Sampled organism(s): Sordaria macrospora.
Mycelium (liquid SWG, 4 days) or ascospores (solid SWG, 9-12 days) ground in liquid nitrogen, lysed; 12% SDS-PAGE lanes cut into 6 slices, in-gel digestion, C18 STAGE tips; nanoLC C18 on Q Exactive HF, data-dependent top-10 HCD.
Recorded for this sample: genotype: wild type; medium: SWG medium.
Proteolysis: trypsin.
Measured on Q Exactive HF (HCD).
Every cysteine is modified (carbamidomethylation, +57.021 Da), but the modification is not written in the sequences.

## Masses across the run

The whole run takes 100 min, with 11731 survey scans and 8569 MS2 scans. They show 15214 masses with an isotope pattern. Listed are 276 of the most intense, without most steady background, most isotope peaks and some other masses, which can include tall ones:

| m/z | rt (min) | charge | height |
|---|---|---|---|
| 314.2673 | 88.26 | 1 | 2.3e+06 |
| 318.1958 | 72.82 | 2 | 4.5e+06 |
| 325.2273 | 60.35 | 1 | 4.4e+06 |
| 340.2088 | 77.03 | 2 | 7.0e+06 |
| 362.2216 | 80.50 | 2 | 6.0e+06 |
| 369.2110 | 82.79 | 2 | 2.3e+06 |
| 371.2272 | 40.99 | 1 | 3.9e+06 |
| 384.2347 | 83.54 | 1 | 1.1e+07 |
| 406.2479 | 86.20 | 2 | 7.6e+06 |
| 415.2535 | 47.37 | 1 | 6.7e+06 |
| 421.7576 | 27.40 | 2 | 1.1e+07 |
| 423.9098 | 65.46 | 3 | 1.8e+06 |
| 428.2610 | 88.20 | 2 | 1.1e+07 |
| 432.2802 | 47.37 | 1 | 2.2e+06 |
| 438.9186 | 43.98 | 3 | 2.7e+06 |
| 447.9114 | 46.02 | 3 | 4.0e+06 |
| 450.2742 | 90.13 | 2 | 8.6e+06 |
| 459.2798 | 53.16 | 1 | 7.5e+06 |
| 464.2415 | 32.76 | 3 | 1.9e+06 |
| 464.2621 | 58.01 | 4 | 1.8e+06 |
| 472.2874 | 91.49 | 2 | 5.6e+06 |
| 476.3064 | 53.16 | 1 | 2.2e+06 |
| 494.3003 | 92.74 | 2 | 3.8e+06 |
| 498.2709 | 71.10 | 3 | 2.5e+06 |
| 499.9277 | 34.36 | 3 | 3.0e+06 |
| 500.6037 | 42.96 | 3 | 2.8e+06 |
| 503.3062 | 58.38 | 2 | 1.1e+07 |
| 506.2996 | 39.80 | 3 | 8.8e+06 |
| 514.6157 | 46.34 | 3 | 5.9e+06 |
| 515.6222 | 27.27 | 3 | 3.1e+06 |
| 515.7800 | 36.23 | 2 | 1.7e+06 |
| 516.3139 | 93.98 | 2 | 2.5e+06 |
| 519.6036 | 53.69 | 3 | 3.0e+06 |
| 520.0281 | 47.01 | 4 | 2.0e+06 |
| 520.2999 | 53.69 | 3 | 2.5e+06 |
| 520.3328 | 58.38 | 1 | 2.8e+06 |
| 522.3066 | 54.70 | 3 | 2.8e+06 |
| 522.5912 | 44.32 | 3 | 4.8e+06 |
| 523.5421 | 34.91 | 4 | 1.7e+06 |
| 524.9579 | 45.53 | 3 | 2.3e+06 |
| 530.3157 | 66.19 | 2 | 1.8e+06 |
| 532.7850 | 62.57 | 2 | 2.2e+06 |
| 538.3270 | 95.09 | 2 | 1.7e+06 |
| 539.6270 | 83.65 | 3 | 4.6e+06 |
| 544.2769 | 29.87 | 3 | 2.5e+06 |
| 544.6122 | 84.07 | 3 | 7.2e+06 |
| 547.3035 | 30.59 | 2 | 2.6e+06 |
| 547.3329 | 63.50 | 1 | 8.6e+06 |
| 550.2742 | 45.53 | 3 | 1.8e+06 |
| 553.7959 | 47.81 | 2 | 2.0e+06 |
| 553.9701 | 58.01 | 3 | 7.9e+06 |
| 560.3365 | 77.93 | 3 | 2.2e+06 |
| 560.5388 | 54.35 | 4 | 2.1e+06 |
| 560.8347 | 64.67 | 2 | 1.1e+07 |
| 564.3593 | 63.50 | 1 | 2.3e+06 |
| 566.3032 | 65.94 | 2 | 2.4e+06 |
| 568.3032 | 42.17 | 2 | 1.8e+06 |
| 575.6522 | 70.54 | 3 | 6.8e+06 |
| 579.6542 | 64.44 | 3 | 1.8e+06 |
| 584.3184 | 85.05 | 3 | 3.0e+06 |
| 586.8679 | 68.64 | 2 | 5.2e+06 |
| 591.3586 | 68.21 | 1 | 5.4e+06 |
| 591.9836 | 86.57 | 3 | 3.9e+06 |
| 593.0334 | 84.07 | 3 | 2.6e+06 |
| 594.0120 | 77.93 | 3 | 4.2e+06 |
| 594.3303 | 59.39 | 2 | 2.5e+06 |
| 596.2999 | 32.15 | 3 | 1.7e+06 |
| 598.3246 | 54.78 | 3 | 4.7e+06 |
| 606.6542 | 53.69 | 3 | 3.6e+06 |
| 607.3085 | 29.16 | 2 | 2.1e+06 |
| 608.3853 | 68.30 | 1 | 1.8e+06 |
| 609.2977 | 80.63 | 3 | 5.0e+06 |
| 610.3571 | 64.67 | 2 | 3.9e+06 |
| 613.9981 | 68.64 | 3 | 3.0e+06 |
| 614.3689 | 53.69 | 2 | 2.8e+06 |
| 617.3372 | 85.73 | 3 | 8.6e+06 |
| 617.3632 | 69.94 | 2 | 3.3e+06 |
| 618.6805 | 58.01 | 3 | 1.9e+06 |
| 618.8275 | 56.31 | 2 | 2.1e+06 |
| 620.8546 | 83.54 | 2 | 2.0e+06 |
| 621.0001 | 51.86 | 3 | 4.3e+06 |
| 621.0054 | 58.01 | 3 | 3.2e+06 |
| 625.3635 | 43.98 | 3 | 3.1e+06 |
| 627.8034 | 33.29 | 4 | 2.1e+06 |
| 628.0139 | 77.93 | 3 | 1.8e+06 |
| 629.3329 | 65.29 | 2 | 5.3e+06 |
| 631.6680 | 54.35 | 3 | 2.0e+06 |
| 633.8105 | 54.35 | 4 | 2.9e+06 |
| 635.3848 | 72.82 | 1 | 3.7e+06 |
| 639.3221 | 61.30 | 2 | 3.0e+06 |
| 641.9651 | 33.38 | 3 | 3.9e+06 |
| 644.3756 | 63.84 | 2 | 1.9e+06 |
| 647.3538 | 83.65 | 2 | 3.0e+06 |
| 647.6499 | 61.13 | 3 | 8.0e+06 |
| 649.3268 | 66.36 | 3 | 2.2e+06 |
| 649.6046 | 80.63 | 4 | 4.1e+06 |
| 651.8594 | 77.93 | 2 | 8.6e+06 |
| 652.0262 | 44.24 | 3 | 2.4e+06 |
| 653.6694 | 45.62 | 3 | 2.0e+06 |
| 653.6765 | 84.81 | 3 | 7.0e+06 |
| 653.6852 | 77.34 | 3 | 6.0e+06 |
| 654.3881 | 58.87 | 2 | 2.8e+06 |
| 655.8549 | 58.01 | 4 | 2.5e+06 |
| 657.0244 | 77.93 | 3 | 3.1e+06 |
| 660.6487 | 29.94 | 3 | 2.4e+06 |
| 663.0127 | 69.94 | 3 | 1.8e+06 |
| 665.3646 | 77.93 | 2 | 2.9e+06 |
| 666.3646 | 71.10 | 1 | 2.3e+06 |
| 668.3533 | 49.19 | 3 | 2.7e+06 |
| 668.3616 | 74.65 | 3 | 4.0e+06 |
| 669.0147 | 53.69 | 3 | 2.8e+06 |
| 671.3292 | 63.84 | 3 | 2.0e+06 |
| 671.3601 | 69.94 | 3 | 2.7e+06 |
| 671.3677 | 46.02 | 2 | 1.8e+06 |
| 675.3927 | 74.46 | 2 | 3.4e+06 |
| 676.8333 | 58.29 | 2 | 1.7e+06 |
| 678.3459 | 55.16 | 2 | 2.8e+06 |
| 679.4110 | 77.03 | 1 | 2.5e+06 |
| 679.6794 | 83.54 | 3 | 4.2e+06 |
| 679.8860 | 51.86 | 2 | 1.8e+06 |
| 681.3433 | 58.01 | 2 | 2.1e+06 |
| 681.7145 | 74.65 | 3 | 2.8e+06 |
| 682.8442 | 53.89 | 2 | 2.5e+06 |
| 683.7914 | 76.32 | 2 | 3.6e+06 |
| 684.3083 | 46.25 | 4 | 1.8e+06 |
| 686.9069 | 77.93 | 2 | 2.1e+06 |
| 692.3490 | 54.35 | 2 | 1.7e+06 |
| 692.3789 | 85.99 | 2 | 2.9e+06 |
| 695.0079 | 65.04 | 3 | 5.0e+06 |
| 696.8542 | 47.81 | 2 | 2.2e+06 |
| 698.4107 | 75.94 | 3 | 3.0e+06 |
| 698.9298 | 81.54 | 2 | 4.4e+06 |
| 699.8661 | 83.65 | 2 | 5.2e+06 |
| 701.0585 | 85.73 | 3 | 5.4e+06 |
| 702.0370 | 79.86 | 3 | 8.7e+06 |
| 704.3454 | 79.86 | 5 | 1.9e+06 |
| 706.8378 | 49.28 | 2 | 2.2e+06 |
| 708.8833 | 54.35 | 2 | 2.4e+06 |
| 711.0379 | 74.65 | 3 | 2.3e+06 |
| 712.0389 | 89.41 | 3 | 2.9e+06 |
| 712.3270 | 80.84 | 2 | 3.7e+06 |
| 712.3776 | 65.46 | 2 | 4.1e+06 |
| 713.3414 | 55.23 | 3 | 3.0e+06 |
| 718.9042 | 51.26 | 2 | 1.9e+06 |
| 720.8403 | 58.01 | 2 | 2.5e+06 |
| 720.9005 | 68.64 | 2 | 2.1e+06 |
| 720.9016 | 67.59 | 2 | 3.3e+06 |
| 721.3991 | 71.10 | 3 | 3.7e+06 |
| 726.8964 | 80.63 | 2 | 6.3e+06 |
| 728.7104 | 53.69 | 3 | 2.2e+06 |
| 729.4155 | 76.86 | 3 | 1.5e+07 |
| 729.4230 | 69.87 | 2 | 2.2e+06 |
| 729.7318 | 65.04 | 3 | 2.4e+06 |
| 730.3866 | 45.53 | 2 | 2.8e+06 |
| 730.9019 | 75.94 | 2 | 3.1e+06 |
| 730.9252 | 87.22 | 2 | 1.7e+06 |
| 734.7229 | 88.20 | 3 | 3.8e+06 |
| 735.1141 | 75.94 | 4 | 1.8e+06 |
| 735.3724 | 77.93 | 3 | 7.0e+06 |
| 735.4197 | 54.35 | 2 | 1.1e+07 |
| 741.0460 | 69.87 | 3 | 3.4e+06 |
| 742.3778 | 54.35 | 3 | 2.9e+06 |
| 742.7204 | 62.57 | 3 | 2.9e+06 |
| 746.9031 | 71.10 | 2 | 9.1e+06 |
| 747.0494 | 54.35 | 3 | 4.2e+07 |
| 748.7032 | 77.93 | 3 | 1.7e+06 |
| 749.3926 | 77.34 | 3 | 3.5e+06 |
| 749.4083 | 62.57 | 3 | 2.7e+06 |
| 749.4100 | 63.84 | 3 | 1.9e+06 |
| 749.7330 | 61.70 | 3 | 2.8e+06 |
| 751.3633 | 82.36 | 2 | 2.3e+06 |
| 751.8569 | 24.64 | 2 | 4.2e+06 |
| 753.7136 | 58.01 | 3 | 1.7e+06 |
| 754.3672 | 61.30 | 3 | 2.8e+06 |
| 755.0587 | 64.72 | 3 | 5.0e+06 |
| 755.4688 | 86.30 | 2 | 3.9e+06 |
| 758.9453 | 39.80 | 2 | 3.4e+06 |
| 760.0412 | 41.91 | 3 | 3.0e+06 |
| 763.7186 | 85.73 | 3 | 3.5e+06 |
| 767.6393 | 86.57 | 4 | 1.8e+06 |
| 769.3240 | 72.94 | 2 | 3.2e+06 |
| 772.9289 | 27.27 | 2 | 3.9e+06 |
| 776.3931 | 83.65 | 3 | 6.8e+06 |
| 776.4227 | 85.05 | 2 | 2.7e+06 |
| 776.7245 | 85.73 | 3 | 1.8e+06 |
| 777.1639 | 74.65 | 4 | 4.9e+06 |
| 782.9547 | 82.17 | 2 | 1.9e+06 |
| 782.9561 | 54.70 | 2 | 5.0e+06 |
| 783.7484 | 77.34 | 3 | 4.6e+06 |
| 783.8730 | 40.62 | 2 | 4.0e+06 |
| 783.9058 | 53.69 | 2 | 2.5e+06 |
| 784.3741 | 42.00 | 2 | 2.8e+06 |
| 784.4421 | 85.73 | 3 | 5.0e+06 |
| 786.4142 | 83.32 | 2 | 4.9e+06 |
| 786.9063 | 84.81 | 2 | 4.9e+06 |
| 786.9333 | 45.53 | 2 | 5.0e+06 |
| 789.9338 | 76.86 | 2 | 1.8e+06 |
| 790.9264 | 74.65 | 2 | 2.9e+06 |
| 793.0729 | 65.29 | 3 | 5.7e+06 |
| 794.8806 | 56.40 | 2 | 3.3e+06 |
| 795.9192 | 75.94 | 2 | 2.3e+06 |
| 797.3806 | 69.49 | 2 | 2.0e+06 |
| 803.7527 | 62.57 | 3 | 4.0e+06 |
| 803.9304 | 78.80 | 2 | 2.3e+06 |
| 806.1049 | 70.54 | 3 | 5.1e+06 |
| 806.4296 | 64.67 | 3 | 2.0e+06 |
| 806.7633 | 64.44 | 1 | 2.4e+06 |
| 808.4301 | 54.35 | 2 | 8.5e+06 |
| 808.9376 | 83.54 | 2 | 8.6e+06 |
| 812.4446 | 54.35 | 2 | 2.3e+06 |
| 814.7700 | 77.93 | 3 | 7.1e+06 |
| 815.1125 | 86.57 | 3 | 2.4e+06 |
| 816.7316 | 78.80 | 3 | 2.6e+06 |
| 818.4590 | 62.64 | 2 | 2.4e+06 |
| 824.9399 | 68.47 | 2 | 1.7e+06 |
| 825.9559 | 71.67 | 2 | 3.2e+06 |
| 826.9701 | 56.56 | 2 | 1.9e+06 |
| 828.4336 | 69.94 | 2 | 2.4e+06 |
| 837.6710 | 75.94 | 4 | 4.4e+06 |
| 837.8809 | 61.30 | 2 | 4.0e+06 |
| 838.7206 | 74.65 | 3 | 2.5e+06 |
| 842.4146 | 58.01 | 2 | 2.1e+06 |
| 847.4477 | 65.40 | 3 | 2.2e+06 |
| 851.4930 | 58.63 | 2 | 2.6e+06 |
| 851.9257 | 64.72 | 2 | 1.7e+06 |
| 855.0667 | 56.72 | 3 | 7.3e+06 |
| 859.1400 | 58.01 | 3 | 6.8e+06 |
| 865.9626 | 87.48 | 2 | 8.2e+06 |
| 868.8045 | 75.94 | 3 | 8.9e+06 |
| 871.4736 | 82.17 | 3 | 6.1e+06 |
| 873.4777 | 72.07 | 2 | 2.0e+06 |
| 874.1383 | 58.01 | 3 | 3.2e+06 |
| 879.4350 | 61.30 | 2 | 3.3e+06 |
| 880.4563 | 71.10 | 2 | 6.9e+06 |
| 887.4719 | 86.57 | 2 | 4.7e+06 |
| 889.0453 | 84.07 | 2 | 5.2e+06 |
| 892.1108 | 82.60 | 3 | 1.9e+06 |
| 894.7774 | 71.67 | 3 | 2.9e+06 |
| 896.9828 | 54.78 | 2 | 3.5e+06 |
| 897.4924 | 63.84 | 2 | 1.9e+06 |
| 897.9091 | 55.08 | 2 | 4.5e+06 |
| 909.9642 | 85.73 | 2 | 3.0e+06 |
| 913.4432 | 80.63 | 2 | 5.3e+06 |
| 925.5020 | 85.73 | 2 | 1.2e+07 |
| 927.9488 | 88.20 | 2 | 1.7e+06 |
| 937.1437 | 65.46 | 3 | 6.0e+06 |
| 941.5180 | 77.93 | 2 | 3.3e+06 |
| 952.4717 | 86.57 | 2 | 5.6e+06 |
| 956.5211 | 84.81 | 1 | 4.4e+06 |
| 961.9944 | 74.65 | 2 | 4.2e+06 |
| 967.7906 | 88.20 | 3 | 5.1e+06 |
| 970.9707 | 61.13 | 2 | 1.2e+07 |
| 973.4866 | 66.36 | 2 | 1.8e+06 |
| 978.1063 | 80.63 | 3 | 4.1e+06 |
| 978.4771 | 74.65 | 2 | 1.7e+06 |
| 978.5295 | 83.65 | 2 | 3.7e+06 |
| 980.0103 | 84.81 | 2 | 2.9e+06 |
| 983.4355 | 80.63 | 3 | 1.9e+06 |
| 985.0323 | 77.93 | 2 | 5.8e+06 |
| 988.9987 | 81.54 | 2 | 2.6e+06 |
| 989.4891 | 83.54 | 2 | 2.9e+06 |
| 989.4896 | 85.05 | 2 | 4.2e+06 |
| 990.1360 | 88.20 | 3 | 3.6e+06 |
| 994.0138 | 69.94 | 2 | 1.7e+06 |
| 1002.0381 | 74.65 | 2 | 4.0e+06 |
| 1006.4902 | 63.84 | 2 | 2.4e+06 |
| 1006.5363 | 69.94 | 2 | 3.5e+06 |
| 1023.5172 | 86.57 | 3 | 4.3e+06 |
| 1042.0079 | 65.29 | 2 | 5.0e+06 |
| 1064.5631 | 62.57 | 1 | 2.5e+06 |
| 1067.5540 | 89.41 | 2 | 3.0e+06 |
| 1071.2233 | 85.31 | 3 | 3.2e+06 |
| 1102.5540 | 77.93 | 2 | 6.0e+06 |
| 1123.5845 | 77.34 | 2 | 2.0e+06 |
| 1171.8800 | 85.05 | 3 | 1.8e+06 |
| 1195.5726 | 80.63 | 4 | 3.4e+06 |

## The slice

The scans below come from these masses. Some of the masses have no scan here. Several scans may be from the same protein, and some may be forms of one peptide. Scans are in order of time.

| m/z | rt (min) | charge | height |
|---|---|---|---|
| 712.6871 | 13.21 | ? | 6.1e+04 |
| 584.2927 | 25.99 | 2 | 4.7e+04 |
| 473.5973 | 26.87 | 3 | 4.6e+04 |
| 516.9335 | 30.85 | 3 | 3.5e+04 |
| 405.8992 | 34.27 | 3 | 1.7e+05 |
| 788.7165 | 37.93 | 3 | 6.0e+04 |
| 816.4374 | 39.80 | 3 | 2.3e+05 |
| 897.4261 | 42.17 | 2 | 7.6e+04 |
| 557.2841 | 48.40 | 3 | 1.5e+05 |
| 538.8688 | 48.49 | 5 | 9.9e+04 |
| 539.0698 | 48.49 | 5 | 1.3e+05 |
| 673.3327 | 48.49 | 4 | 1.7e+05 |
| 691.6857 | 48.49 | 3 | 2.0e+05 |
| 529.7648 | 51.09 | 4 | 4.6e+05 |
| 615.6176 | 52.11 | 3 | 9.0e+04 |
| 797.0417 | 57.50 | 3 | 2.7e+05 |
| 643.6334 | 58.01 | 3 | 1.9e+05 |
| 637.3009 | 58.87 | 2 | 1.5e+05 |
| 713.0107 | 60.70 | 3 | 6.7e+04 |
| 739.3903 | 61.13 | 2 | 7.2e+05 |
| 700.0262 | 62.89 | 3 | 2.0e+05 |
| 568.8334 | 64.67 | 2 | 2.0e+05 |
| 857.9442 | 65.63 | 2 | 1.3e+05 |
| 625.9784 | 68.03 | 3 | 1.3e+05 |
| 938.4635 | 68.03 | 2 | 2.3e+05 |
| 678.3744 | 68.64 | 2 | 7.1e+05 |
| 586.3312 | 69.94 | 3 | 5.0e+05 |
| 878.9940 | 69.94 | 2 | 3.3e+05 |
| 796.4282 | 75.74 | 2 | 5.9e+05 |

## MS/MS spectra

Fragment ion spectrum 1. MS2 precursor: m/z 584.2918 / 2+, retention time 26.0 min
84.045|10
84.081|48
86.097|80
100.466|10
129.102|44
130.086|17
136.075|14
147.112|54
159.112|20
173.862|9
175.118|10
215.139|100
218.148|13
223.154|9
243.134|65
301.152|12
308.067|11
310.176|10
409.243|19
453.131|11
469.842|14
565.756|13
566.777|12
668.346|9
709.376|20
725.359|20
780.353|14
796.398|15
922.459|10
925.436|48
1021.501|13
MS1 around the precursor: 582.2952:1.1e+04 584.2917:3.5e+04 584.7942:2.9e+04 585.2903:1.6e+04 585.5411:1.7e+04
Peak annotations: {"y1 +K": 147.112, "y2 +Y": 310.176, "y3 +V": 409.243, "y5 +CV": 668.346, "y6 +G": 725.359, "y7 +A": 796.398, "y8 +E": 925.436, "b2 +LE": 243.134, "y1-H2O": 129.102, "y1-NH3": 130.086, "a2": 215.139, "Imm-E-H2O": 84.045, "Imm-K-NH3": 84.081, "Imm-L/I": 86.097, "Imm-Y": 136.075}
Peptide call: LEEAGCVVYK 99%
From: NAD-specific glutamate dehydrogenase (SMACR_01896, A0A8S8ZTD9)

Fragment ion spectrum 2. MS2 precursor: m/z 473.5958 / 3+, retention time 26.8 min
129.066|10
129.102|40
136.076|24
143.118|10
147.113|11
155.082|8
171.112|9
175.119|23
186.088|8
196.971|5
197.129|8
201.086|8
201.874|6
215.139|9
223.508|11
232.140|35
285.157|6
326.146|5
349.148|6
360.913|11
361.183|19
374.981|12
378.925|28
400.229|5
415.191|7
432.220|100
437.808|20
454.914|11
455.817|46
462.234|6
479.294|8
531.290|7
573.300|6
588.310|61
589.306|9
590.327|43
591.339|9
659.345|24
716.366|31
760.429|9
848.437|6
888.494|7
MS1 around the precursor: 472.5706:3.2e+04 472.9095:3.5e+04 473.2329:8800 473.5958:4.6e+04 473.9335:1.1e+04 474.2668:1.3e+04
Peak annotations: {"y1 +R": 175.119, "y2 +G": 232.140, "y3 +E": 361.183, "y4 +A": 432.220, "y5 +V": 531.290, "y6 +G": 588.310, "y7 +A": 659.345, "y8 +G": 716.366, "y12²⁺": 589.306, "b5": 590.327, "b7 +IG": 760.429, "b9 +AG": 888.494, "y4-NH3": 415.191, "b5-NH3": 573.300, "int(GA)": 129.066, "int(IG-CO)": 143.118, "int(IG)": 171.112, "int(GQ)": 186.088, "int(AE)": 201.086, "int(GAGV)": 285.157, "int(YGQ)": 349.148, "int(LYGQ)": 462.234, "Imm-Y": 136.076}
Peptide call: KLYGQIGAGVAEGR 99%
From: Multifunctional fusion protein (SMACR_02805, A0A8S9A1V2)

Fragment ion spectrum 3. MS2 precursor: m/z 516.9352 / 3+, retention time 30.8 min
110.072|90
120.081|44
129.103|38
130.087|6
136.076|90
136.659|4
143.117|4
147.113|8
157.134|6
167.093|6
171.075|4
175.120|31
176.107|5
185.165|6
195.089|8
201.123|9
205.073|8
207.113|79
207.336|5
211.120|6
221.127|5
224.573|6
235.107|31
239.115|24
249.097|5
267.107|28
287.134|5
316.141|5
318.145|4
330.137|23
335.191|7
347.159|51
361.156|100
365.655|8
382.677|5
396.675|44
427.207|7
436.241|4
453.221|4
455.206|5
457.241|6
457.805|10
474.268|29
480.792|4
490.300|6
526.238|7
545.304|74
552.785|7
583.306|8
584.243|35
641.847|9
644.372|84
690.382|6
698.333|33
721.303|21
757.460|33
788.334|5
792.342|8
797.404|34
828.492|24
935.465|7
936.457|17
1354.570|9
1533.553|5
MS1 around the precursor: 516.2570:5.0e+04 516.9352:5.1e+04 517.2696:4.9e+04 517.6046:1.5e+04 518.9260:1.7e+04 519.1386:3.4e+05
Peak annotations: {"y1 +R": 175.120, "y4 +GIE": 474.268, "y5 +A": 545.304, "y6 +V": 644.372, "y7 +I": 757.460, "y8 +A": 828.492, "y12²⁺": 641.847, "b2 +[Formyl]-TH": 267.107, "b5 +PYG": 584.243, "b6 +H": 721.303, "b6²⁺": 361.156, "b7 +A": 792.342, "b7²⁺": 396.675, "b8²⁺ +I": 453.221, "y2-NH3": 287.134, "y4-NH3": 457.241, "b2-H2O": 249.097, "a2": 239.115, "int(GH-CO)": 167.093, "int(GH)": 195.089, "int(PYG)": 318.145, "int(HPYG)": 455.206, "int(PYGHA)": 526.238, "Imm-H": 110.072, "Imm-Y": 136.076}
Peptide call: [Formyl]-THPYGHAIVAGIER 80%; else T[Formyl]HPYGHAIVAGIER 5%
Same sequence; the site is what is uncertain.
From: 60S ribosomal protein L27 (SMACR_02509, A0A8S8ZN93)

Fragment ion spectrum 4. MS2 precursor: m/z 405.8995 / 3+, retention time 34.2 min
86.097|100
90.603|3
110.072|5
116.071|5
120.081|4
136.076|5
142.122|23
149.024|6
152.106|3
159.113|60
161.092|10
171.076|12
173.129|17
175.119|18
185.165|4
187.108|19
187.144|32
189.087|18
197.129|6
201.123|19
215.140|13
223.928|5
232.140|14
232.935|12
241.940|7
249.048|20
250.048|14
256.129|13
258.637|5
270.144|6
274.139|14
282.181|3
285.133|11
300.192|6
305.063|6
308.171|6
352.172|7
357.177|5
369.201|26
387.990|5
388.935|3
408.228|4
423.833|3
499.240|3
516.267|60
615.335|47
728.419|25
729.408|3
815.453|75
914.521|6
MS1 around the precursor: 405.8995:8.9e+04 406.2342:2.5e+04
Peak annotations: {"y1 +R": 175.119, "y2 +G": 232.140, "y3 +H": 369.201, "y4 +F": 516.267, "y4²⁺": 258.637, "y5 +V": 615.335, "y5²⁺": 308.171, "y6 +L": 728.419, "y7 +S": 815.453, "y7²⁺": 408.228, "y8 +V": 914.521, "b2 +IT": 215.140, "y3-NH3": 352.172, "y4-NH3": 499.240, "b2-H2O": 197.129, "a2": 187.144, "int(SV-CO)": 159.113, "int(TS-CO)": 161.092, "int(TS-H2O)": 171.076, "int(SL-CO)": 173.129, "int(SV)": 187.108, "int(TS)": 189.087, "int(SL)": 201.123, "int(SVS-H2O)": 256.129, "int(SVS)": 274.139, "int(VSL-H2O)": 282.181, "int(FH)": 285.133, "int(VSL)": 300.192, "Imm-L/I": 86.097, "Imm-H": 110.072, "Imm-F": 120.081}
Peptide call: ITSVSLVFHGR 99%
From: ABC transporter domain-containing protein (SMACR_05099, A0A8S8ZWU8)

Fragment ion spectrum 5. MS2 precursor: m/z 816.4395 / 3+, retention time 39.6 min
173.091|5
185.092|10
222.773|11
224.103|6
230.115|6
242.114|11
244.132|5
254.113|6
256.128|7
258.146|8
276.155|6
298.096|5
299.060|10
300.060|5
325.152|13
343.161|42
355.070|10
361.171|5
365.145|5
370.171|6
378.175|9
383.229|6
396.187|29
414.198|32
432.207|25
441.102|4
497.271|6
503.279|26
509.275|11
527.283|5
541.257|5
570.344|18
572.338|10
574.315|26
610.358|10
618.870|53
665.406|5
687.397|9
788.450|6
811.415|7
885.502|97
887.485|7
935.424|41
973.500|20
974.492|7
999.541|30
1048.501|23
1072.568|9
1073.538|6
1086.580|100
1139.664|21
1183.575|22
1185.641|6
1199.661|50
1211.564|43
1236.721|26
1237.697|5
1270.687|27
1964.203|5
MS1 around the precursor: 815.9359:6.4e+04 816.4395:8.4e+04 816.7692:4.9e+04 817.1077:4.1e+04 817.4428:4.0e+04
Peak annotations: {"y6": 572.338, "y12": 1139.664, "y12²⁺": 570.344, "y13 +P": 1236.721, "y13²⁺": 618.870, "b8": 935.424, "b9 +I": 1048.501, "b10 +Y": 1211.564, "y13-NH3²⁺": 610.358, "a10": 1183.575, "int(ATG)": 230.115, "int(AVS)": 258.146}
Peptide call: RAETFQSDIYPPATGLKPAVSAK 60%
From: Coronin (SMACR_02227, A0A8S8ZN49), if the peptide is right

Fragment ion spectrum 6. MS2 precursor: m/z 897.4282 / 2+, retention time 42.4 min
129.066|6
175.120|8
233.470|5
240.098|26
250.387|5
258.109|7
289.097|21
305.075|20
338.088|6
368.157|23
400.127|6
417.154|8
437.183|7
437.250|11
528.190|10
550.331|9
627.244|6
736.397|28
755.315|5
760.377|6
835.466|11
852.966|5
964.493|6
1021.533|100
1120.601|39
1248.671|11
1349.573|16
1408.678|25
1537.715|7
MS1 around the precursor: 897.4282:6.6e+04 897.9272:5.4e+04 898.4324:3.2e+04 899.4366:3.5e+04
Peak annotations: {"y1 +R": 175.120, "y3 +YV": 437.250, "y4 +I": 550.331, "y6 +GE": 736.397, "y7 +V": 835.466, "y8 +E": 964.493, "y9 +G": 1021.533, "y10 +V": 1120.601, "y11 +Q": 1248.671, "y12 +C": 1408.678, "b2 +EQ": 258.109, "y13-NH3²⁺": 760.377, "b2-H2O": 240.098, "b3-H2O": 368.157, "b4-H2O": 528.190, "b6-H2O": 755.315, "int(QC)": 289.097, "int(QQC)": 417.154}
Peptide call: EQQCQVGEVGEIYVR 99%
From: Alpha-aminoadipate reductase (SMACR_01210, A0A8S8ZNX2)

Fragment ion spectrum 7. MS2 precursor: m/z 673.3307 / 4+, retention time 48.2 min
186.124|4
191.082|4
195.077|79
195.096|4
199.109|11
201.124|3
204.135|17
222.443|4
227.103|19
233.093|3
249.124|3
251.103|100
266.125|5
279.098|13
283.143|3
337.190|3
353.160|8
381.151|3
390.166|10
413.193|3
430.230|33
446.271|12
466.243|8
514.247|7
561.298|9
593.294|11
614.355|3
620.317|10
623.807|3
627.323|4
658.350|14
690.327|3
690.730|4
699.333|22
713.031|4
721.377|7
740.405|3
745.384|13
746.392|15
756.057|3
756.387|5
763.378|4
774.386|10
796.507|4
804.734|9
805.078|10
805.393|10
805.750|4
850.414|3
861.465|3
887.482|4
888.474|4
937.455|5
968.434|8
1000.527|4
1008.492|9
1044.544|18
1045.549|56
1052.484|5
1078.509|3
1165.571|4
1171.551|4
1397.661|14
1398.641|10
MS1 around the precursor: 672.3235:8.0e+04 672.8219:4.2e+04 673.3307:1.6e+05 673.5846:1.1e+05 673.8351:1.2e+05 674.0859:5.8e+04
Peak annotations: {"y2 +GK": 204.135, "y4 +PE": 430.230, "y5 +Y": 593.294, "y6 +K": 721.377, "y7 +E": 850.414, "y8 +S": 937.455, "y9 +A": 1008.492, "y10 +Y": 1171.551, "y12 +PE": 1397.661, "y12²⁺": 699.333, "y13²⁺ +K": 763.378, "y17²⁺": 1000.527, "y18³⁺ +H": 713.031, "y21³⁺ +FGA": 804.734, "b2 +DY": 279.098, "b9": 1052.484, "b10 +I": 1165.571, "y2-H2O": 186.124, "y12-H2O²⁺": 690.327, "a2": 251.103, "int(GAH)": 266.125, "int(PEY)": 390.166, "int(FGAH)": 413.193}
Peptide call: DYFGAHTFLIKPEYASEKYPEGK 99%
From: 6-phosphogluconate dehydrogenase, decarboxylating (SMACR_02832, A0A8S9A005)

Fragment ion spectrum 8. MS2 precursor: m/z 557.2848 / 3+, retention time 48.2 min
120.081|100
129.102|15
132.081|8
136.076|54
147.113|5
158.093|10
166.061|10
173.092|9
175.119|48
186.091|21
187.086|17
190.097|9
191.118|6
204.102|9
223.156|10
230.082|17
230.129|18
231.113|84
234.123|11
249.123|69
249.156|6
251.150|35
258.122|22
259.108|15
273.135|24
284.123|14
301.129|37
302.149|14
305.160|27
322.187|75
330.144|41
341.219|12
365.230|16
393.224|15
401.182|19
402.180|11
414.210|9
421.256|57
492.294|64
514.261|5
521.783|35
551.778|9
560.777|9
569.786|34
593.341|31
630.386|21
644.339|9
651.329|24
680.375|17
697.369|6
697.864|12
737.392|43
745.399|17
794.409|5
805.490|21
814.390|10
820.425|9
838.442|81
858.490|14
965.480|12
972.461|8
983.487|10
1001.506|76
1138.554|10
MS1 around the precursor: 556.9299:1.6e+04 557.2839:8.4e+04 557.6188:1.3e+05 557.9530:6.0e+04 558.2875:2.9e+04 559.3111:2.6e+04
Peak annotations: {"y1 +R": 175.119, "y2 +F": 322.187, "y3 +V": 421.256, "y4 +A": 492.294, "y5 +T": 593.341, "y6 +S": 680.375, "y7 +G": 737.392, "y8 +T": 838.442, "y9 +Y": 1001.506, "y10 +H": 1138.554, "y10²⁺": 569.786, "y13²⁺ +AAL": 697.369, "y1-NH3": 158.093, "y2-NH3": 305.160, "y8-H2O": 820.425, "y9-H2O": 983.487, "y10-H2O²⁺": 560.777, "b2-H2O": 259.108, "b3-H2O": 330.144, "b4-H2O": 401.182, "b5-H2O": 514.261, "b6-H2O": 651.329, "b7-H2O": 814.390, "b9-H2O": 972.461, "a2": 249.123, "int(TA)": 173.092, "int(LH-CO)": 223.156, "int(LH)": 251.150, "int(HY-CO)": 273.135, "int(HY)": 301.129, "int(AALH)": 393.224, "int(HYT)": 402.180, "Imm-F": 120.081, "Imm-Y": 136.076}
Peptide call: EFAALHYTGSTAVFR 99%
From: Multifunctional fusion protein (SMACR_02805, A0A8S9A1V2)

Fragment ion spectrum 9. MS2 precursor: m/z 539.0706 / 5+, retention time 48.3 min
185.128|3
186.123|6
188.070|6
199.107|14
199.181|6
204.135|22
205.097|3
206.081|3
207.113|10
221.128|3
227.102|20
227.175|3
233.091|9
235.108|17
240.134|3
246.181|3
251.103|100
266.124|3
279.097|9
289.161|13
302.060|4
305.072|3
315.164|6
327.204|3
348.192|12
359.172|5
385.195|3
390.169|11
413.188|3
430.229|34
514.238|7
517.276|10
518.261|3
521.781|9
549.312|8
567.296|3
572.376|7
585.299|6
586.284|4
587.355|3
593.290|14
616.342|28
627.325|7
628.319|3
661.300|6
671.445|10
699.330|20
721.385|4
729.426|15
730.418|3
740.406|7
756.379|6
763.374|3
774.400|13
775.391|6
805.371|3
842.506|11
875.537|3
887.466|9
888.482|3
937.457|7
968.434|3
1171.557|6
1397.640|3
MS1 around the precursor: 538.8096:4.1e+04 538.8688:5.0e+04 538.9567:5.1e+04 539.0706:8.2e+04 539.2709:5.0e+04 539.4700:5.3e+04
Peak annotations: {"y2 +GK": 204.135, "y4 +PE": 430.229, "y5 +Y": 593.290, "y6 +K": 721.385, "y8 +SE": 937.457, "y10 +YA": 1171.557, "y10²⁺": 586.284, "y12 +PE": 1397.640, "y12²⁺": 699.330, "y13²⁺ +K": 763.374, "b2 +DY": 279.097, "y2-H2O": 186.123, "y3-H2O": 315.164, "a2": 251.103, "int(GAH)": 266.124, "int(FGAH)": 413.188, "int(KPEY)": 518.261}
Peptide call: DYFGAHTFLIKPEYASEKYPEGK isolated at M+1 90%
From: 6-phosphogluconate dehydrogenase, decarboxylating (SMACR_02832, A0A8S9A005)

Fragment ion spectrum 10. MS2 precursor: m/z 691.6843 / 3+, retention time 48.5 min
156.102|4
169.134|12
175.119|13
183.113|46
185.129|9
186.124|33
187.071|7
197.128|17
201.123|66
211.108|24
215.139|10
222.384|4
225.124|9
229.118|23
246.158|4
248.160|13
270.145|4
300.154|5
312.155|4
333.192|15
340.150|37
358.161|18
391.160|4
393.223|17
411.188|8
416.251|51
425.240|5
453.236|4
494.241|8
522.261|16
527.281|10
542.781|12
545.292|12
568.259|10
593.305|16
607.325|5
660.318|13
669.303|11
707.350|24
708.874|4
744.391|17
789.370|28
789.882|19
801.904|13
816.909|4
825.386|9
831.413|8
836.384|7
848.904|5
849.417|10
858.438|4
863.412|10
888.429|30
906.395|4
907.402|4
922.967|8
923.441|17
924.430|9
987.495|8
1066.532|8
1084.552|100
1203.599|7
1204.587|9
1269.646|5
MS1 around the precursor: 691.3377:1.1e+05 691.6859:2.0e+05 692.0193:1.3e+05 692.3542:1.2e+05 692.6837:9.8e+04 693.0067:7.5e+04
Peak annotations: {"y2 +TK": 248.160, "y4 +PA": 416.251, "y5 +E": 545.292, "y6 +D": 660.318, "y7 +E": 789.370, "y8 +V": 888.429, "y9 +V": 987.495, "y10 +P": 1084.552, "y10²⁺": 542.781, "y13²⁺ +FGK": 708.874, "y14²⁺ +A": 744.391, "y15²⁺ +D": 801.904, "y16²⁺ +L": 858.438, "y17²⁺ +E": 922.967, "b2 +EV": 229.118, "b3 +E": 358.161, "b11²⁺": 593.305, "y5-H2O": 527.281, "y10-H2O": 1066.532, "b2-H2O": 211.108, "b3-H2O": 340.150, "b4-H2O": 453.236, "b5-H2O": 568.259, "a2": 201.123, "int(PV-CO)": 169.134, "int(GK)": 186.124, "int(DA)": 187.071, "int(PV)": 197.128, "int(PAT)": 270.145, "int(LDA)": 300.154, "int(FGK)": 333.192, "int(DAFG)": 391.160, "int(PVVE)": 425.240}
Peptide call: EVELDAFGKPVVEDEPATK 99%
From: ABC transporter domain-containing protein (SMACR_05099, A0A8S8ZWU8)

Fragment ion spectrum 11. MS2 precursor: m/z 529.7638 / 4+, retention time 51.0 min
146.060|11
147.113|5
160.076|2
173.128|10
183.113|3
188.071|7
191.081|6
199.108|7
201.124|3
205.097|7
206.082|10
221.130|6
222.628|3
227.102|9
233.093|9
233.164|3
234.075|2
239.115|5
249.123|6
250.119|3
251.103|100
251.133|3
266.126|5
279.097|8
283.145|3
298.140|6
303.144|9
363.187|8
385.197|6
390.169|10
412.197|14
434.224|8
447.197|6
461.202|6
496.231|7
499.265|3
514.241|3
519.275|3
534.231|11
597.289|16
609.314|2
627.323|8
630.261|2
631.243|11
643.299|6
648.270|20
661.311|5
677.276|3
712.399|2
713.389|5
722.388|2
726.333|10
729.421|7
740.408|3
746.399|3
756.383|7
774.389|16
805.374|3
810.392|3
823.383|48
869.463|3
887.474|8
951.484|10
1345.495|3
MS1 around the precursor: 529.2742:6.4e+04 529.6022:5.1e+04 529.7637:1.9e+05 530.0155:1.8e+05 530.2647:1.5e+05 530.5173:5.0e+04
Against scan 7, this peptide measures about 574.27 Da lighter. Recurring here: that scan's b2. Shifted by that mass: scan 7's y6 to 147.113 (y1 here), y8 to 363.187 (y3 here), y9 to 434.224 (y4 here), y10 to 597.289 (y5 here), y12 to 823.383 (y7 here).
Peak annotations: {"y1 +K": 147.113, "y3 +SE": 363.187, "y4 +A": 434.224, "y5 +Y": 597.289, "y6 +E": 726.333, "y7 +P": 823.383, "y7²⁺": 412.197, "y8 +K": 951.484, "y12²⁺": 713.389, "b2 +DY": 279.097, "y7-H2O": 805.374, "b8-H2O²⁺": 461.202, "a2": 251.103, "int(PE-CO)": 199.108, "int(FG)": 205.097, "int(TF-CO)": 221.130, "int(PE)": 227.102, "int(HT)": 239.115, "int(TF)": 249.123, "int(GAH)": 266.126, "int(PEY)": 390.169, "int(HTFL)": 499.265, "int(PEYASE)": 677.276}
Peptide call: DYFGAHTFLIKPEYASEK 99%
From: 6-phosphogluconate dehydrogenase, decarboxylating (SMACR_02832, A0A8S9A005)

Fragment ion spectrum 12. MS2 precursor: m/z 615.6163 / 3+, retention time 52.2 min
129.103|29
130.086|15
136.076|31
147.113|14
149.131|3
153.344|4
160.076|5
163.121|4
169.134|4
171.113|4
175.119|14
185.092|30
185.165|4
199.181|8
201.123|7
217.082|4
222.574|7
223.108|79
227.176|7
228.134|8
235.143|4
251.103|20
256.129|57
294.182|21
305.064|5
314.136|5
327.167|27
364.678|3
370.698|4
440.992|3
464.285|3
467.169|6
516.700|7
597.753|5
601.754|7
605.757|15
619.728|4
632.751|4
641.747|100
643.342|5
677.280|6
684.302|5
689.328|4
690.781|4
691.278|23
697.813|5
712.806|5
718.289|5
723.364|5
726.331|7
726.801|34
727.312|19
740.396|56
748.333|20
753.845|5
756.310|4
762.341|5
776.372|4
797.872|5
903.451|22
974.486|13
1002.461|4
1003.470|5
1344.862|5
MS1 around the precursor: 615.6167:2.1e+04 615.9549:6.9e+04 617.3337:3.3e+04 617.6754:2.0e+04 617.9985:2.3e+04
Peak annotations: {"y1 +K": 147.113, "y2 +F": 294.182, "y4 +AV": 464.285, "y9": 1002.461, "y13²⁺": 697.813, "y14²⁺ +T": 748.333, "y15²⁺ +V": 797.872, "b2 +SY": 251.103, "y1-H2O": 129.103, "y1-NH3": 130.086, "a2": 223.108, "Imm-Y": 136.076}
Peptide call: SYVTGYTASQADVAVFK + a calcium ion in place of two protons (+37.947 Da) (site open) 40%
From: Elongation factor 1-beta (SMACR_07431, A0A8S8ZQ80), if the peptide is right

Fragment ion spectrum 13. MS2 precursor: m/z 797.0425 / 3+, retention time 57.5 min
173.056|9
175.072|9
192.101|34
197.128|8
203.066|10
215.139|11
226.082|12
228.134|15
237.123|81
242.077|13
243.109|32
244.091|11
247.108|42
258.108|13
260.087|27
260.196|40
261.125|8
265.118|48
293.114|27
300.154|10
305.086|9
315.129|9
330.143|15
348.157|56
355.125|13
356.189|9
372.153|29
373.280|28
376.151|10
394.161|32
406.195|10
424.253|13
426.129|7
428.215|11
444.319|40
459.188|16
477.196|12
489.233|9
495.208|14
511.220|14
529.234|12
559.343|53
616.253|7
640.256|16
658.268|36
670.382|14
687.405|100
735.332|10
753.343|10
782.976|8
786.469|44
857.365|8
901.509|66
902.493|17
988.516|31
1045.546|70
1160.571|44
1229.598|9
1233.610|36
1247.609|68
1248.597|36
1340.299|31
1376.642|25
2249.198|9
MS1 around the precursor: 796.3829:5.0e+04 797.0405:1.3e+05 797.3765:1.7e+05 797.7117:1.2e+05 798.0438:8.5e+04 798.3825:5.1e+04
Peak annotations: {"y2 +LK": 260.196, "y3 +L": 373.280, "y4 +A": 444.319, "y5 +D": 559.343, "y6 +Q": 687.405, "y7 +V": 786.469, "y8 +D": 901.509, "y9 +S": 988.516, "y10 +G": 1045.546, "y11 +D": 1160.571, "y12 +S": 1247.609, "y13 +E": 1376.642, "b2 +YT": 265.118, "b4 +TY": 529.234, "b5 +E": 658.268, "y6-NH3": 670.382, "y12-H2O": 1229.598, "b2-H2O": 247.108, "b3-H2O": 348.157, "b4-H2O": 511.220, "b5-H2O": 640.256, "b6-H2O": 753.343, "a2": 237.123, "int(DG)": 173.056, "int(SD-CO)": 175.072, "int(SD)": 203.066, "int(LN)": 228.134, "int(SDG-H2O)": 242.077, "int(NQ)": 243.109, "int(QD)": 244.091, "int(QE)": 258.108, "int(SDG)": 260.087, "int(YE)": 293.114, "int(DAL)": 300.154, "int(QDA)": 315.129, "int(LNQ)": 356.189, "int(NQE)": 372.153, "int(TYE-H2O)": 376.151, "int(TYE)": 394.161, "int(YEL)": 406.195, "int(QDAL)": 428.215, "int(TTYE)": 495.208}
Peptide call: YTTYELNQESDGSDVQDALLK 99%
From: Glutaredoxin domain-containing protein (SMACR_03922, A0A8S9A1F4)

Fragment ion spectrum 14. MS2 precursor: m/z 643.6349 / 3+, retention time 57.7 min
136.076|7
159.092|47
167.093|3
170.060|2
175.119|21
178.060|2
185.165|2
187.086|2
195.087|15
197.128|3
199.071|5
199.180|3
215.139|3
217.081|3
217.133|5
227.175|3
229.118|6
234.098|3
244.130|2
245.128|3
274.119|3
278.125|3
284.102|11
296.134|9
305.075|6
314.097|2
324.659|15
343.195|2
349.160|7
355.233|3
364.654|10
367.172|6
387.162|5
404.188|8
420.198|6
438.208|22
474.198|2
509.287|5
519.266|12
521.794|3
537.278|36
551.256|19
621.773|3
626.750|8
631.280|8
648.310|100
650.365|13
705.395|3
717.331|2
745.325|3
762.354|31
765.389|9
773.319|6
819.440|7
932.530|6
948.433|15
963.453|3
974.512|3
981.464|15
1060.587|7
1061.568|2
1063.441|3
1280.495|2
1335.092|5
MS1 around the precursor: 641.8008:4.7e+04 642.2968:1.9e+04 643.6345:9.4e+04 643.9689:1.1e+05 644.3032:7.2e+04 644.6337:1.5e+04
Peak annotations: {"y1 +R": 175.119, "y3 +ND": 404.188, "y4 +F": 551.256, "y5 +P": 648.310, "y5²⁺": 324.659, "y6 +N": 762.354, "y7 +W": 948.433, "b2 +GH": 195.087, "b3 +T": 296.134, "b4 +A": 367.172, "b5 +A": 438.208, "b6 +V": 537.278, "b7 +L": 650.365, "b8 +D": 765.389, "b10 +TD": 981.464, "y3-NH3": 387.162, "y5-NH3": 631.280, "y6-NH3": 745.325, "b3-H2O": 278.125, "b4-H2O": 349.160, "b5-H2O": 420.198, "b6-H2O": 519.266, "b10-H2O": 963.453, "a2": 167.093, "a6": 509.287, "int(DT-H2O)": 199.071, "int(DT)": 217.081, "int(PF-CO)": 217.133, "int(LD)": 229.118, "int(TAA)": 244.130, "int(PF)": 245.128, "int(TAAV)": 343.195, "int(AAVL)": 355.233, "int(PFND)": 474.198, "Imm-W": 159.092}
Peptide call: GHTAAVLDTDWNPFNDR 99%
From: Coronin (SMACR_02227, A0A8S8ZN49)

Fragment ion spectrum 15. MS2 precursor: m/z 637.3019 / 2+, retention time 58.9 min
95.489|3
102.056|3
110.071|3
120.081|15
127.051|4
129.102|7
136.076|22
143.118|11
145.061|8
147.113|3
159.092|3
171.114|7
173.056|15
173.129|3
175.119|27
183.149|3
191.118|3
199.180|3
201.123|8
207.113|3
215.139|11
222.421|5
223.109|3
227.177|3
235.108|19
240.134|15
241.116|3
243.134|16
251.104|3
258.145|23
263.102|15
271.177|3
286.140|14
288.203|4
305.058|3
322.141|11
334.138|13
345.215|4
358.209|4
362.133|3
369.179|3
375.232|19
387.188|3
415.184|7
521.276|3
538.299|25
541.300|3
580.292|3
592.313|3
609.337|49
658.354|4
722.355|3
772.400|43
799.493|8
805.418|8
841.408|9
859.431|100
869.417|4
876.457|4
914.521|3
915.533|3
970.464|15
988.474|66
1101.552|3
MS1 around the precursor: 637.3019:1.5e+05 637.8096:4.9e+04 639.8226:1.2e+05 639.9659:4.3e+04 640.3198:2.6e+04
Peak annotations: {"y1 +R": 175.119, "y6": 722.355, "y7 +F": 869.417, "b2 +DF": 263.102, "b3 +A": 334.138, "y6-CH4SO": 658.354, "y7-CH4SO": 805.418, "y8-CH4SO": 876.457, "a2": 235.108, "Imm-E": 102.056, "Imm-F": 120.081}
Peptide call: DFAAFAEVTM[Oxidation]R 90%
From: Diphosphomevalonate decarboxylase (SMACR_03607, A0A8S8ZZ78)

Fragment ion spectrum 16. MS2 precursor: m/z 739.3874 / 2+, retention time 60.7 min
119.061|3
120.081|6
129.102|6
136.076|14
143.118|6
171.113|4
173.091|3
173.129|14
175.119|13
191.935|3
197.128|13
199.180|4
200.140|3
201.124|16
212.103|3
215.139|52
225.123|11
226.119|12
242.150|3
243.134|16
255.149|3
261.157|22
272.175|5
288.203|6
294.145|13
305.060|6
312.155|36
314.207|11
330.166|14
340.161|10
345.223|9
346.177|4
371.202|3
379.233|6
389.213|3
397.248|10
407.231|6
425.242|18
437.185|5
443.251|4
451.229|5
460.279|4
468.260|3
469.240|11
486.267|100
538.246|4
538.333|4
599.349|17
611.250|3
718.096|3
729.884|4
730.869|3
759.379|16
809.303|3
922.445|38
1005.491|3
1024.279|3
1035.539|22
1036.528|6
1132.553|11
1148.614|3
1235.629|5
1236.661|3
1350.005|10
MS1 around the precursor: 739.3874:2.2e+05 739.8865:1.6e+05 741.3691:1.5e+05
Peak annotations: {"y2 +NK": 261.157, "y3 +Q": 389.213, "y4 +P": 486.267, "y5 +L": 599.349, "y6 +C": 759.379, "y7 +Y": 922.445, "y8 +L": 1035.539, "y9 +L": 1148.614, "y10 +S": 1235.629, "b2 +EI": 243.134, "b3 +S": 330.166, "b4 +L": 443.251, "y1-H2O": 129.102, "y3-H2O": 371.202, "y4-H2O": 468.260, "y4-NH3": 469.240, "b2-H2O": 225.123, "b3-H2O": 312.155, "b4-H2O": 425.242, "a2": 215.139, "precursor-NH3²⁺": 730.869, "int(IS-CO)": 173.129, "int(IS)": 201.124, "int(PQ)": 226.119, "int(ISL)": 314.207, "int(PQN)": 340.161, "int(LYC)": 437.185, "Imm-Y": 136.076}
Peptide call: EISLLYCLPQNK 99%
From: NAD-specific glutamate dehydrogenase (SMACR_01896, A0A8S8ZTD9)

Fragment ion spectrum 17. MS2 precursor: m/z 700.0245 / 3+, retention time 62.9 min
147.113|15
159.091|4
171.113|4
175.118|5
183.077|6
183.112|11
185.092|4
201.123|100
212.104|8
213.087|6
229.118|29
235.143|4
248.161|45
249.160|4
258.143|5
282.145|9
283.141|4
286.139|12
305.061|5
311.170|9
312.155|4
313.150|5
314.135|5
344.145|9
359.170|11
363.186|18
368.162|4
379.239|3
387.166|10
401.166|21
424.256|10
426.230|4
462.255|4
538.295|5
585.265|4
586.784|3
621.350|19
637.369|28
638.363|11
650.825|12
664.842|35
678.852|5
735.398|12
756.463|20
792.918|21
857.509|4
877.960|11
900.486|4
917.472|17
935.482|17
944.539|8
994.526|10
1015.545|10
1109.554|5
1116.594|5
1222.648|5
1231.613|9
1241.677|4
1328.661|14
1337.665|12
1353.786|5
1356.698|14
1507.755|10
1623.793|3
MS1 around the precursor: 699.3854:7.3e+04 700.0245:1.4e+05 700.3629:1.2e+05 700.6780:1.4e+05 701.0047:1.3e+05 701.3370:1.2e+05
Peak annotations: {"y1 +K": 147.113, "y2 +T": 248.161, "y3 +D": 363.186, "y4 +V": 462.255, "y11": 1241.677, "y11²⁺": 621.350, "y12 +D": 1356.698, "y12²⁺": 678.852, "y13²⁺ +I": 735.398, "y14²⁺ +D": 792.918, "y16²⁺ +GL": 877.960, "y17²⁺ +D": 935.482, "b2 +DL": 229.118, "b3 +D": 344.145, "b4 +G": 401.166, "a2": 201.123, "int(GL)": 171.113, "int(LDG)": 286.139}
Peptide call: DLDGLDIDGQDRPILVDTK 99%
From: Amidohydrolase 3 domain-containing protein (SMACR_01410, A0A8S8ZXU6)

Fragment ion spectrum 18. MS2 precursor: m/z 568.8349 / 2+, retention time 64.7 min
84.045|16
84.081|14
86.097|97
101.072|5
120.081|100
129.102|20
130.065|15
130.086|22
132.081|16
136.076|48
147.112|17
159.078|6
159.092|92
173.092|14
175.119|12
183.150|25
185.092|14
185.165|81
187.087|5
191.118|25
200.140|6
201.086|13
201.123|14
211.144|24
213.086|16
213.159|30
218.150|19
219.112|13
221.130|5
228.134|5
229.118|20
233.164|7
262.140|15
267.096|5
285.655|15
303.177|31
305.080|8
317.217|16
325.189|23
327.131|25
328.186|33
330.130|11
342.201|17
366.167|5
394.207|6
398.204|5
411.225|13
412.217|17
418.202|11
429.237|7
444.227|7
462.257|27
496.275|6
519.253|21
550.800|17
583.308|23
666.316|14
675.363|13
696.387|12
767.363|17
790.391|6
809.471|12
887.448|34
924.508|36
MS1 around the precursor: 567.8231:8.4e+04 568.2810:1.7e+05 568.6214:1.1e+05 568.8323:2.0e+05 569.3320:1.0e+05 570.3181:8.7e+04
Peak annotations: no ion series assigned
Peptide call: none found

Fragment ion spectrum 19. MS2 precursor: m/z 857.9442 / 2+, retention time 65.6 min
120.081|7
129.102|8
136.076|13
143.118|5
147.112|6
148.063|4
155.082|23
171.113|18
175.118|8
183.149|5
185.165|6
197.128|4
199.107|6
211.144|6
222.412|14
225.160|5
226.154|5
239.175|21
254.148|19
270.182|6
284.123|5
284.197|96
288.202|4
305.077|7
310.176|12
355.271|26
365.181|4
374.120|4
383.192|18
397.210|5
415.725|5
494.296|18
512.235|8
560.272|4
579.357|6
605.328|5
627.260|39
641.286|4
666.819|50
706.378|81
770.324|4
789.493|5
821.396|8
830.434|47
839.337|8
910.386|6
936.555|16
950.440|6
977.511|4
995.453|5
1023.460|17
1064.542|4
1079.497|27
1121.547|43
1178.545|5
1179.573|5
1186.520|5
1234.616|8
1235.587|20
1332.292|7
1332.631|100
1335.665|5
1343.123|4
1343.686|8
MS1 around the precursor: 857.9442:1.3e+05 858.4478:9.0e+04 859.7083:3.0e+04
Peak annotations: {"y1 +K": 147.112, "y2 +Y": 310.176, "y4 +AL": 494.296, "y6 +PD": 706.378, "y7 +D": 821.396, "y8 +E": 950.440, "y9 +E": 1079.497, "y10 +V": 1178.545, "y11 +G": 1235.587, "y12 +P": 1332.631, "y12²⁺": 666.819, "b2 +LG": 171.113, "b3 +L": 284.197, "y1-H2O": 129.102, "a2": 143.118, "int(PG)": 155.082, "int(VP)": 197.128, "int(VPG)": 254.148, "int(GLV)": 270.182, "int(PDA)": 284.123, "int(EED)": 374.120, "int(PGVE)": 383.192, "int(PDAL)": 397.210, "int(PGVEE)": 512.235, "int(PDALY)": 560.272, "int(PGVEED)": 627.260, "Imm-Y": 136.076}
Peptide call: LGLVPGVEEDPDALYK 99%
From: Glutathione S-transferase (SMACR_12864, A0A8S8ZIX0)

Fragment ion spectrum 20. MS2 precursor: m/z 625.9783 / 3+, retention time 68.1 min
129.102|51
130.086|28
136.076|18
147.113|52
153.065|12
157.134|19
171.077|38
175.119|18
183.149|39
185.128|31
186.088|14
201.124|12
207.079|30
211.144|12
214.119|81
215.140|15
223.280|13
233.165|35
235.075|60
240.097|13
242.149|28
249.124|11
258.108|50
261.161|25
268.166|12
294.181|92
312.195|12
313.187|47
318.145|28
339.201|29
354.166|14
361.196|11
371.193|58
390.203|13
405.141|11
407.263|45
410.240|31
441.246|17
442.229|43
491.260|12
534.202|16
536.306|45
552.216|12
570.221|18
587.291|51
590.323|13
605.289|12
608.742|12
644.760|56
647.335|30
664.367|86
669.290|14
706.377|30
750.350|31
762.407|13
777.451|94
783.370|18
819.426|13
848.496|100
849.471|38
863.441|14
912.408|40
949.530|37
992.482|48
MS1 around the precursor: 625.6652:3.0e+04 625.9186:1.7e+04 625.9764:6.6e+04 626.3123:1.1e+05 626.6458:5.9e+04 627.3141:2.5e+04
Peak annotations: {"y1 +K": 147.113, "y2 +F": 294.181, "y3 +L": 407.263, "y4 +E": 536.306, "y5 +Q": 664.367, "y6 +I": 777.451, "y7 +A": 848.496, "y8 +T": 949.530, "b2 +M[Oxidation]S": 235.075, "b5 +STF": 570.221, "b6 +V": 669.290, "y1-H2O": 129.102, "y1-NH3": 130.086, "y5-NH3": 647.335, "b2-CH4SO": 171.077, "b3-CH4SO": 258.108, "b4-H2O": 405.141, "b5-H2O": 552.216, "b6-CH4SO": 605.289, "a2": 207.079, "int(AIQ)": 313.187, "int(IQE)": 371.193, "int(ELF)": 390.203, "int(AIQE)": 442.229}
Peptide call: M[Oxidation]SSTFVGNSTAIQELFK 99%
From: Tubulin beta chain (SMACR_00640, A0A8S8ZB69)

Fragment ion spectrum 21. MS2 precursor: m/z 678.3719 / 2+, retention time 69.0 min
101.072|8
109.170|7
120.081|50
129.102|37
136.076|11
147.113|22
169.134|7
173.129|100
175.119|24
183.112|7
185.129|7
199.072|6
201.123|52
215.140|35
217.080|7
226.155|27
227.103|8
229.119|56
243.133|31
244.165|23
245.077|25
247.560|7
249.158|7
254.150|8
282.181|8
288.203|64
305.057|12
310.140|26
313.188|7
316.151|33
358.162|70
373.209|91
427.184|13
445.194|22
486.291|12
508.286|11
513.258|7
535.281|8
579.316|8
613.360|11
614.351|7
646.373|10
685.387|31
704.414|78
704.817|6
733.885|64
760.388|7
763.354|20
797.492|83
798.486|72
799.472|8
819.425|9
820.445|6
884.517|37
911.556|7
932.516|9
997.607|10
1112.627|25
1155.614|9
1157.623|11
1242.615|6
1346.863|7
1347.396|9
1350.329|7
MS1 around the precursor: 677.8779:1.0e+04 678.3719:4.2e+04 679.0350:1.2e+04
Peak annotations: {"y1 +K": 147.113, "y3 +PE": 373.209, "y4 +L": 486.291, "y5 +Q": 614.351, "y6 +A": 685.387, "y8 +LL": 911.556, "y10 +DE": 1155.614, "b2 +SL": 201.123, "b3 +D": 316.151, "b4 +E": 445.194, "y1-H2O": 129.102, "b2-H2O": 183.112, "b4-H2O": 427.184, "a2": 173.129, "int(LAQ)": 313.188, "int(LDE)": 358.162, "Imm-Q": 101.072}
Peptide call: SLDELLAQLPEK 98%
From: Alpha-aminoadipate reductase (SMACR_01210, A0A8S8ZNX2)

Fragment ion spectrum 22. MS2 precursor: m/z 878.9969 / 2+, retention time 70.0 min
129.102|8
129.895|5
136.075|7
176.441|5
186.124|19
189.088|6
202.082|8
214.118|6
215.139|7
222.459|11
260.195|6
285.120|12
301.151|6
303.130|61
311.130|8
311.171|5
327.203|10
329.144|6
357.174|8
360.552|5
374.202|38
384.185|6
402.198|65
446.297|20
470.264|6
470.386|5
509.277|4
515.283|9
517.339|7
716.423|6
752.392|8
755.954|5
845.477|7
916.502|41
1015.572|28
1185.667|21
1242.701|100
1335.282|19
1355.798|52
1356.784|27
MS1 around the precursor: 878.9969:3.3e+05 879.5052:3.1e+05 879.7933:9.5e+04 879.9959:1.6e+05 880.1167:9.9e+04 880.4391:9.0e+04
Peak annotations: {"y2 +LK": 260.195, "y4 +SV": 446.297, "y5 +A": 517.339, "y7 +QA": 716.423, "y8 +E": 845.477, "y9 +A": 916.502, "y10 +V": 1015.572, "y12 +GL": 1185.667, "y13 +G": 1242.701, "y14 +I": 1355.798, "b2 +TS": 189.088, "b3 +N": 303.130, "b4 +V": 402.198, "b5 +I": 515.283, "y1-H2O": 129.102, "b3-H2O": 285.120, "b4-H2O": 384.185, "a4": 374.202, "int(NV-CO)": 186.124, "int(SN)": 202.082, "int(NV)": 214.118, "int(SNV)": 301.151, "int(NVI)": 327.203, "int(AEQ)": 329.144}
Peptide call: TSNVIGGLVAEQAASVLK 99%
From: Adenylyl cyclase-associated protein (SMACR_01847, A0A8S9A8E0)

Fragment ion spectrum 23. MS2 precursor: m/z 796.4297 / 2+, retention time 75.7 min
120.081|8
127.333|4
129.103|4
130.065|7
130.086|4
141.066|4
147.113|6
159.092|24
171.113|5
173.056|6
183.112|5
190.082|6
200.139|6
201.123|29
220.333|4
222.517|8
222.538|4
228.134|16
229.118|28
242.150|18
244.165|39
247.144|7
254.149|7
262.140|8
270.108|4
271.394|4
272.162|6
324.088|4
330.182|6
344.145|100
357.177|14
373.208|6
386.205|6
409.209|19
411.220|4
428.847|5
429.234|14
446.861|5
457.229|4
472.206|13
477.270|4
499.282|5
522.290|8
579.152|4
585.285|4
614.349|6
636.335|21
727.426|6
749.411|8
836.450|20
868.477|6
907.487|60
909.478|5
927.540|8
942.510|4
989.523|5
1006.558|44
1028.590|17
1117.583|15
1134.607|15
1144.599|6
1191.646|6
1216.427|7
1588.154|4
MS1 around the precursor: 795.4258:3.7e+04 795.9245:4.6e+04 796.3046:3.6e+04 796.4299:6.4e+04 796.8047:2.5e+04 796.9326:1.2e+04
Peak annotations: {"y1 +K": 147.113, "y2 +P": 244.165, "y6": 614.349, "y7 +I": 727.426, "y9 +SL": 927.540, "y10 +T": 1028.590, "y11 +Y": 1191.646, "b2 +LG": 171.113, "b3 +T": 272.162, "y1-H2O": 129.103, "y1-NH3": 130.086, "b3-H2O": 254.149}
Peptide call: LGTEYTSLIAALDPK 90%
From: NAD-specific glutamate dehydrogenase (SMACR_01896, A0A8S8ZTD9)
Another precursor seems to contribute: IDDLQVASLNLFDK, 2+, precursor 795.92. Ions: b2 229.118, y2 262.140, b3 344.145, y3 409.209, b4 457.229, y4 522.290, b5 585.285, y5 636.335, y7 836.450, y8 907.487, y9 1006.558, y10 1134.607

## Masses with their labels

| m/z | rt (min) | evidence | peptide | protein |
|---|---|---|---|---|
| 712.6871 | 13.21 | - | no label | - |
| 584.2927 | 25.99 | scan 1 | LEEAGCVVYK | NAD-specific glutamate dehydrogenase (A0A8S8ZTD9) |
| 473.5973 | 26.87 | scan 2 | KLYGQIGAGVAEGR | Multifunctional fusion protein (A0A8S9A1V2) |
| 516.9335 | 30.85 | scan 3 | [Formyl]-THPYGHAIVAGIER (site uncertain) | 60S ribosomal protein L27 (A0A8S8ZN93) |
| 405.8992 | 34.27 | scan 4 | ITSVSLVFHGR | ABC transporter domain-containing protein (A0A8S8ZWU8) |
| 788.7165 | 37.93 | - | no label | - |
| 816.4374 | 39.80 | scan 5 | RAETFQSDIYPPATGLKPAVSAK (uncertain) | Coronin (A0A8S8ZN49), if the peptide is right |
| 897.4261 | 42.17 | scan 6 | EQQCQVGEVGEIYVR | Alpha-aminoadipate reductase (A0A8S8ZNX2) |
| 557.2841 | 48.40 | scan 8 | EFAALHYTGSTAVFR | Multifunctional fusion protein (A0A8S9A1V2) |
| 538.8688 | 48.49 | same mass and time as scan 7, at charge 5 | DYFGAHTFLIKPEYASEKYPEGK | 6-phosphogluconate dehydrogenase, decarboxylating (A0A8S9A005) |
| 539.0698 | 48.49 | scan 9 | DYFGAHTFLIKPEYASEKYPEGK isolated at M+1 | 6-phosphogluconate dehydrogenase, decarboxylating (A0A8S9A005) |
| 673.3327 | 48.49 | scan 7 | DYFGAHTFLIKPEYASEKYPEGK | 6-phosphogluconate dehydrogenase, decarboxylating (A0A8S9A005) |
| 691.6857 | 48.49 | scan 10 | EVELDAFGKPVVEDEPATK | ABC transporter domain-containing protein (A0A8S8ZWU8) |
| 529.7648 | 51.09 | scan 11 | DYFGAHTFLIKPEYASEK | 6-phosphogluconate dehydrogenase, decarboxylating (A0A8S9A005) |
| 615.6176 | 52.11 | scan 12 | SYVTGYTASQADVAVFK + a calcium ion in place of two protons (+37.947 Da) (site open) (only a guess) | Elongation factor 1-beta (A0A8S8ZQ80), if the peptide is right |
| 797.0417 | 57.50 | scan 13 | YTTYELNQESDGSDVQDALLK | Glutaredoxin domain-containing protein (A0A8S9A1F4) |
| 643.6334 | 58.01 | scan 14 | GHTAAVLDTDWNPFNDR | Coronin (A0A8S8ZN49) |
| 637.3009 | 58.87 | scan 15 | DFAAFAEVTM[Oxidation]R | Diphosphomevalonate decarboxylase (A0A8S8ZZ78) |
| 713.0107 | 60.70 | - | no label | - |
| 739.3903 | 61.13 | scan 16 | EISLLYCLPQNK | NAD-specific glutamate dehydrogenase (A0A8S8ZTD9) |
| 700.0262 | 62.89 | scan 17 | DLDGLDIDGQDRPILVDTK | Amidohydrolase 3 domain-containing protein (A0A8S8ZXU6) |
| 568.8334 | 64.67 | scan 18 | no label | - |
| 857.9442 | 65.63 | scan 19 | LGLVPGVEEDPDALYK | Glutathione S-transferase (A0A8S8ZIX0) |
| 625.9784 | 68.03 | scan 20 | M[Oxidation]SSTFVGNSTAIQELFK | Tubulin beta chain (A0A8S8ZB69) |
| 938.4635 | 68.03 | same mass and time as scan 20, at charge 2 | M[Oxidation]SSTFVGNSTAIQELFK | Tubulin beta chain (A0A8S8ZB69) |
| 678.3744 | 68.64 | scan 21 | SLDELLAQLPEK | Alpha-aminoadipate reductase (A0A8S8ZNX2) |
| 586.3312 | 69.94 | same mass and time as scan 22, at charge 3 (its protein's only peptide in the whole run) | TSNVIGGLVAEQAASVLK | Adenylyl cyclase-associated protein (A0A8S9A8E0) (rests on one peptide) |
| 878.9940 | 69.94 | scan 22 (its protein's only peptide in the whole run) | TSNVIGGLVAEQAASVLK | Adenylyl cyclase-associated protein (A0A8S9A8E0) (rests on one peptide) |
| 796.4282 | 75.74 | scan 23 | LGTEYTSLIAALDPK | NAD-specific glutamate dehydrogenase (A0A8S8ZTD9) |

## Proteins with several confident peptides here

- Scans 1, 16 and 23: 3 peptides of NAD-specific glutamate dehydrogenase (SMACR_01896, A0A8S8ZTD9). These scans cover residues 380-391, 423-437 and 908-917 of its 1092 residues.
- Scans 2 and 8: 2 peptides of Multifunctional fusion protein (SMACR_02805, A0A8S9A1V2). These scans cover residues 308-336 of its 598 residues.
- Scans 4 and 10: 2 peptides of ABC transporter domain-containing protein (SMACR_05099, A0A8S8ZWU8). These scans cover residues 26-44 and 83-93 of its 613 residues.
- Scans 6 and 21: 2 peptides of Alpha-aminoadipate reductase (SMACR_01210, A0A8S8ZNX2). These scans cover residues 395-409 and 728-739 of its 1147 residues.
- Scans 7, 9 and 11: 2 peptides of 6-phosphogluconate dehydrogenase, decarboxylating (SMACR_02832, A0A8S9A005). These scans cover residues 450-472 of its 492 residues.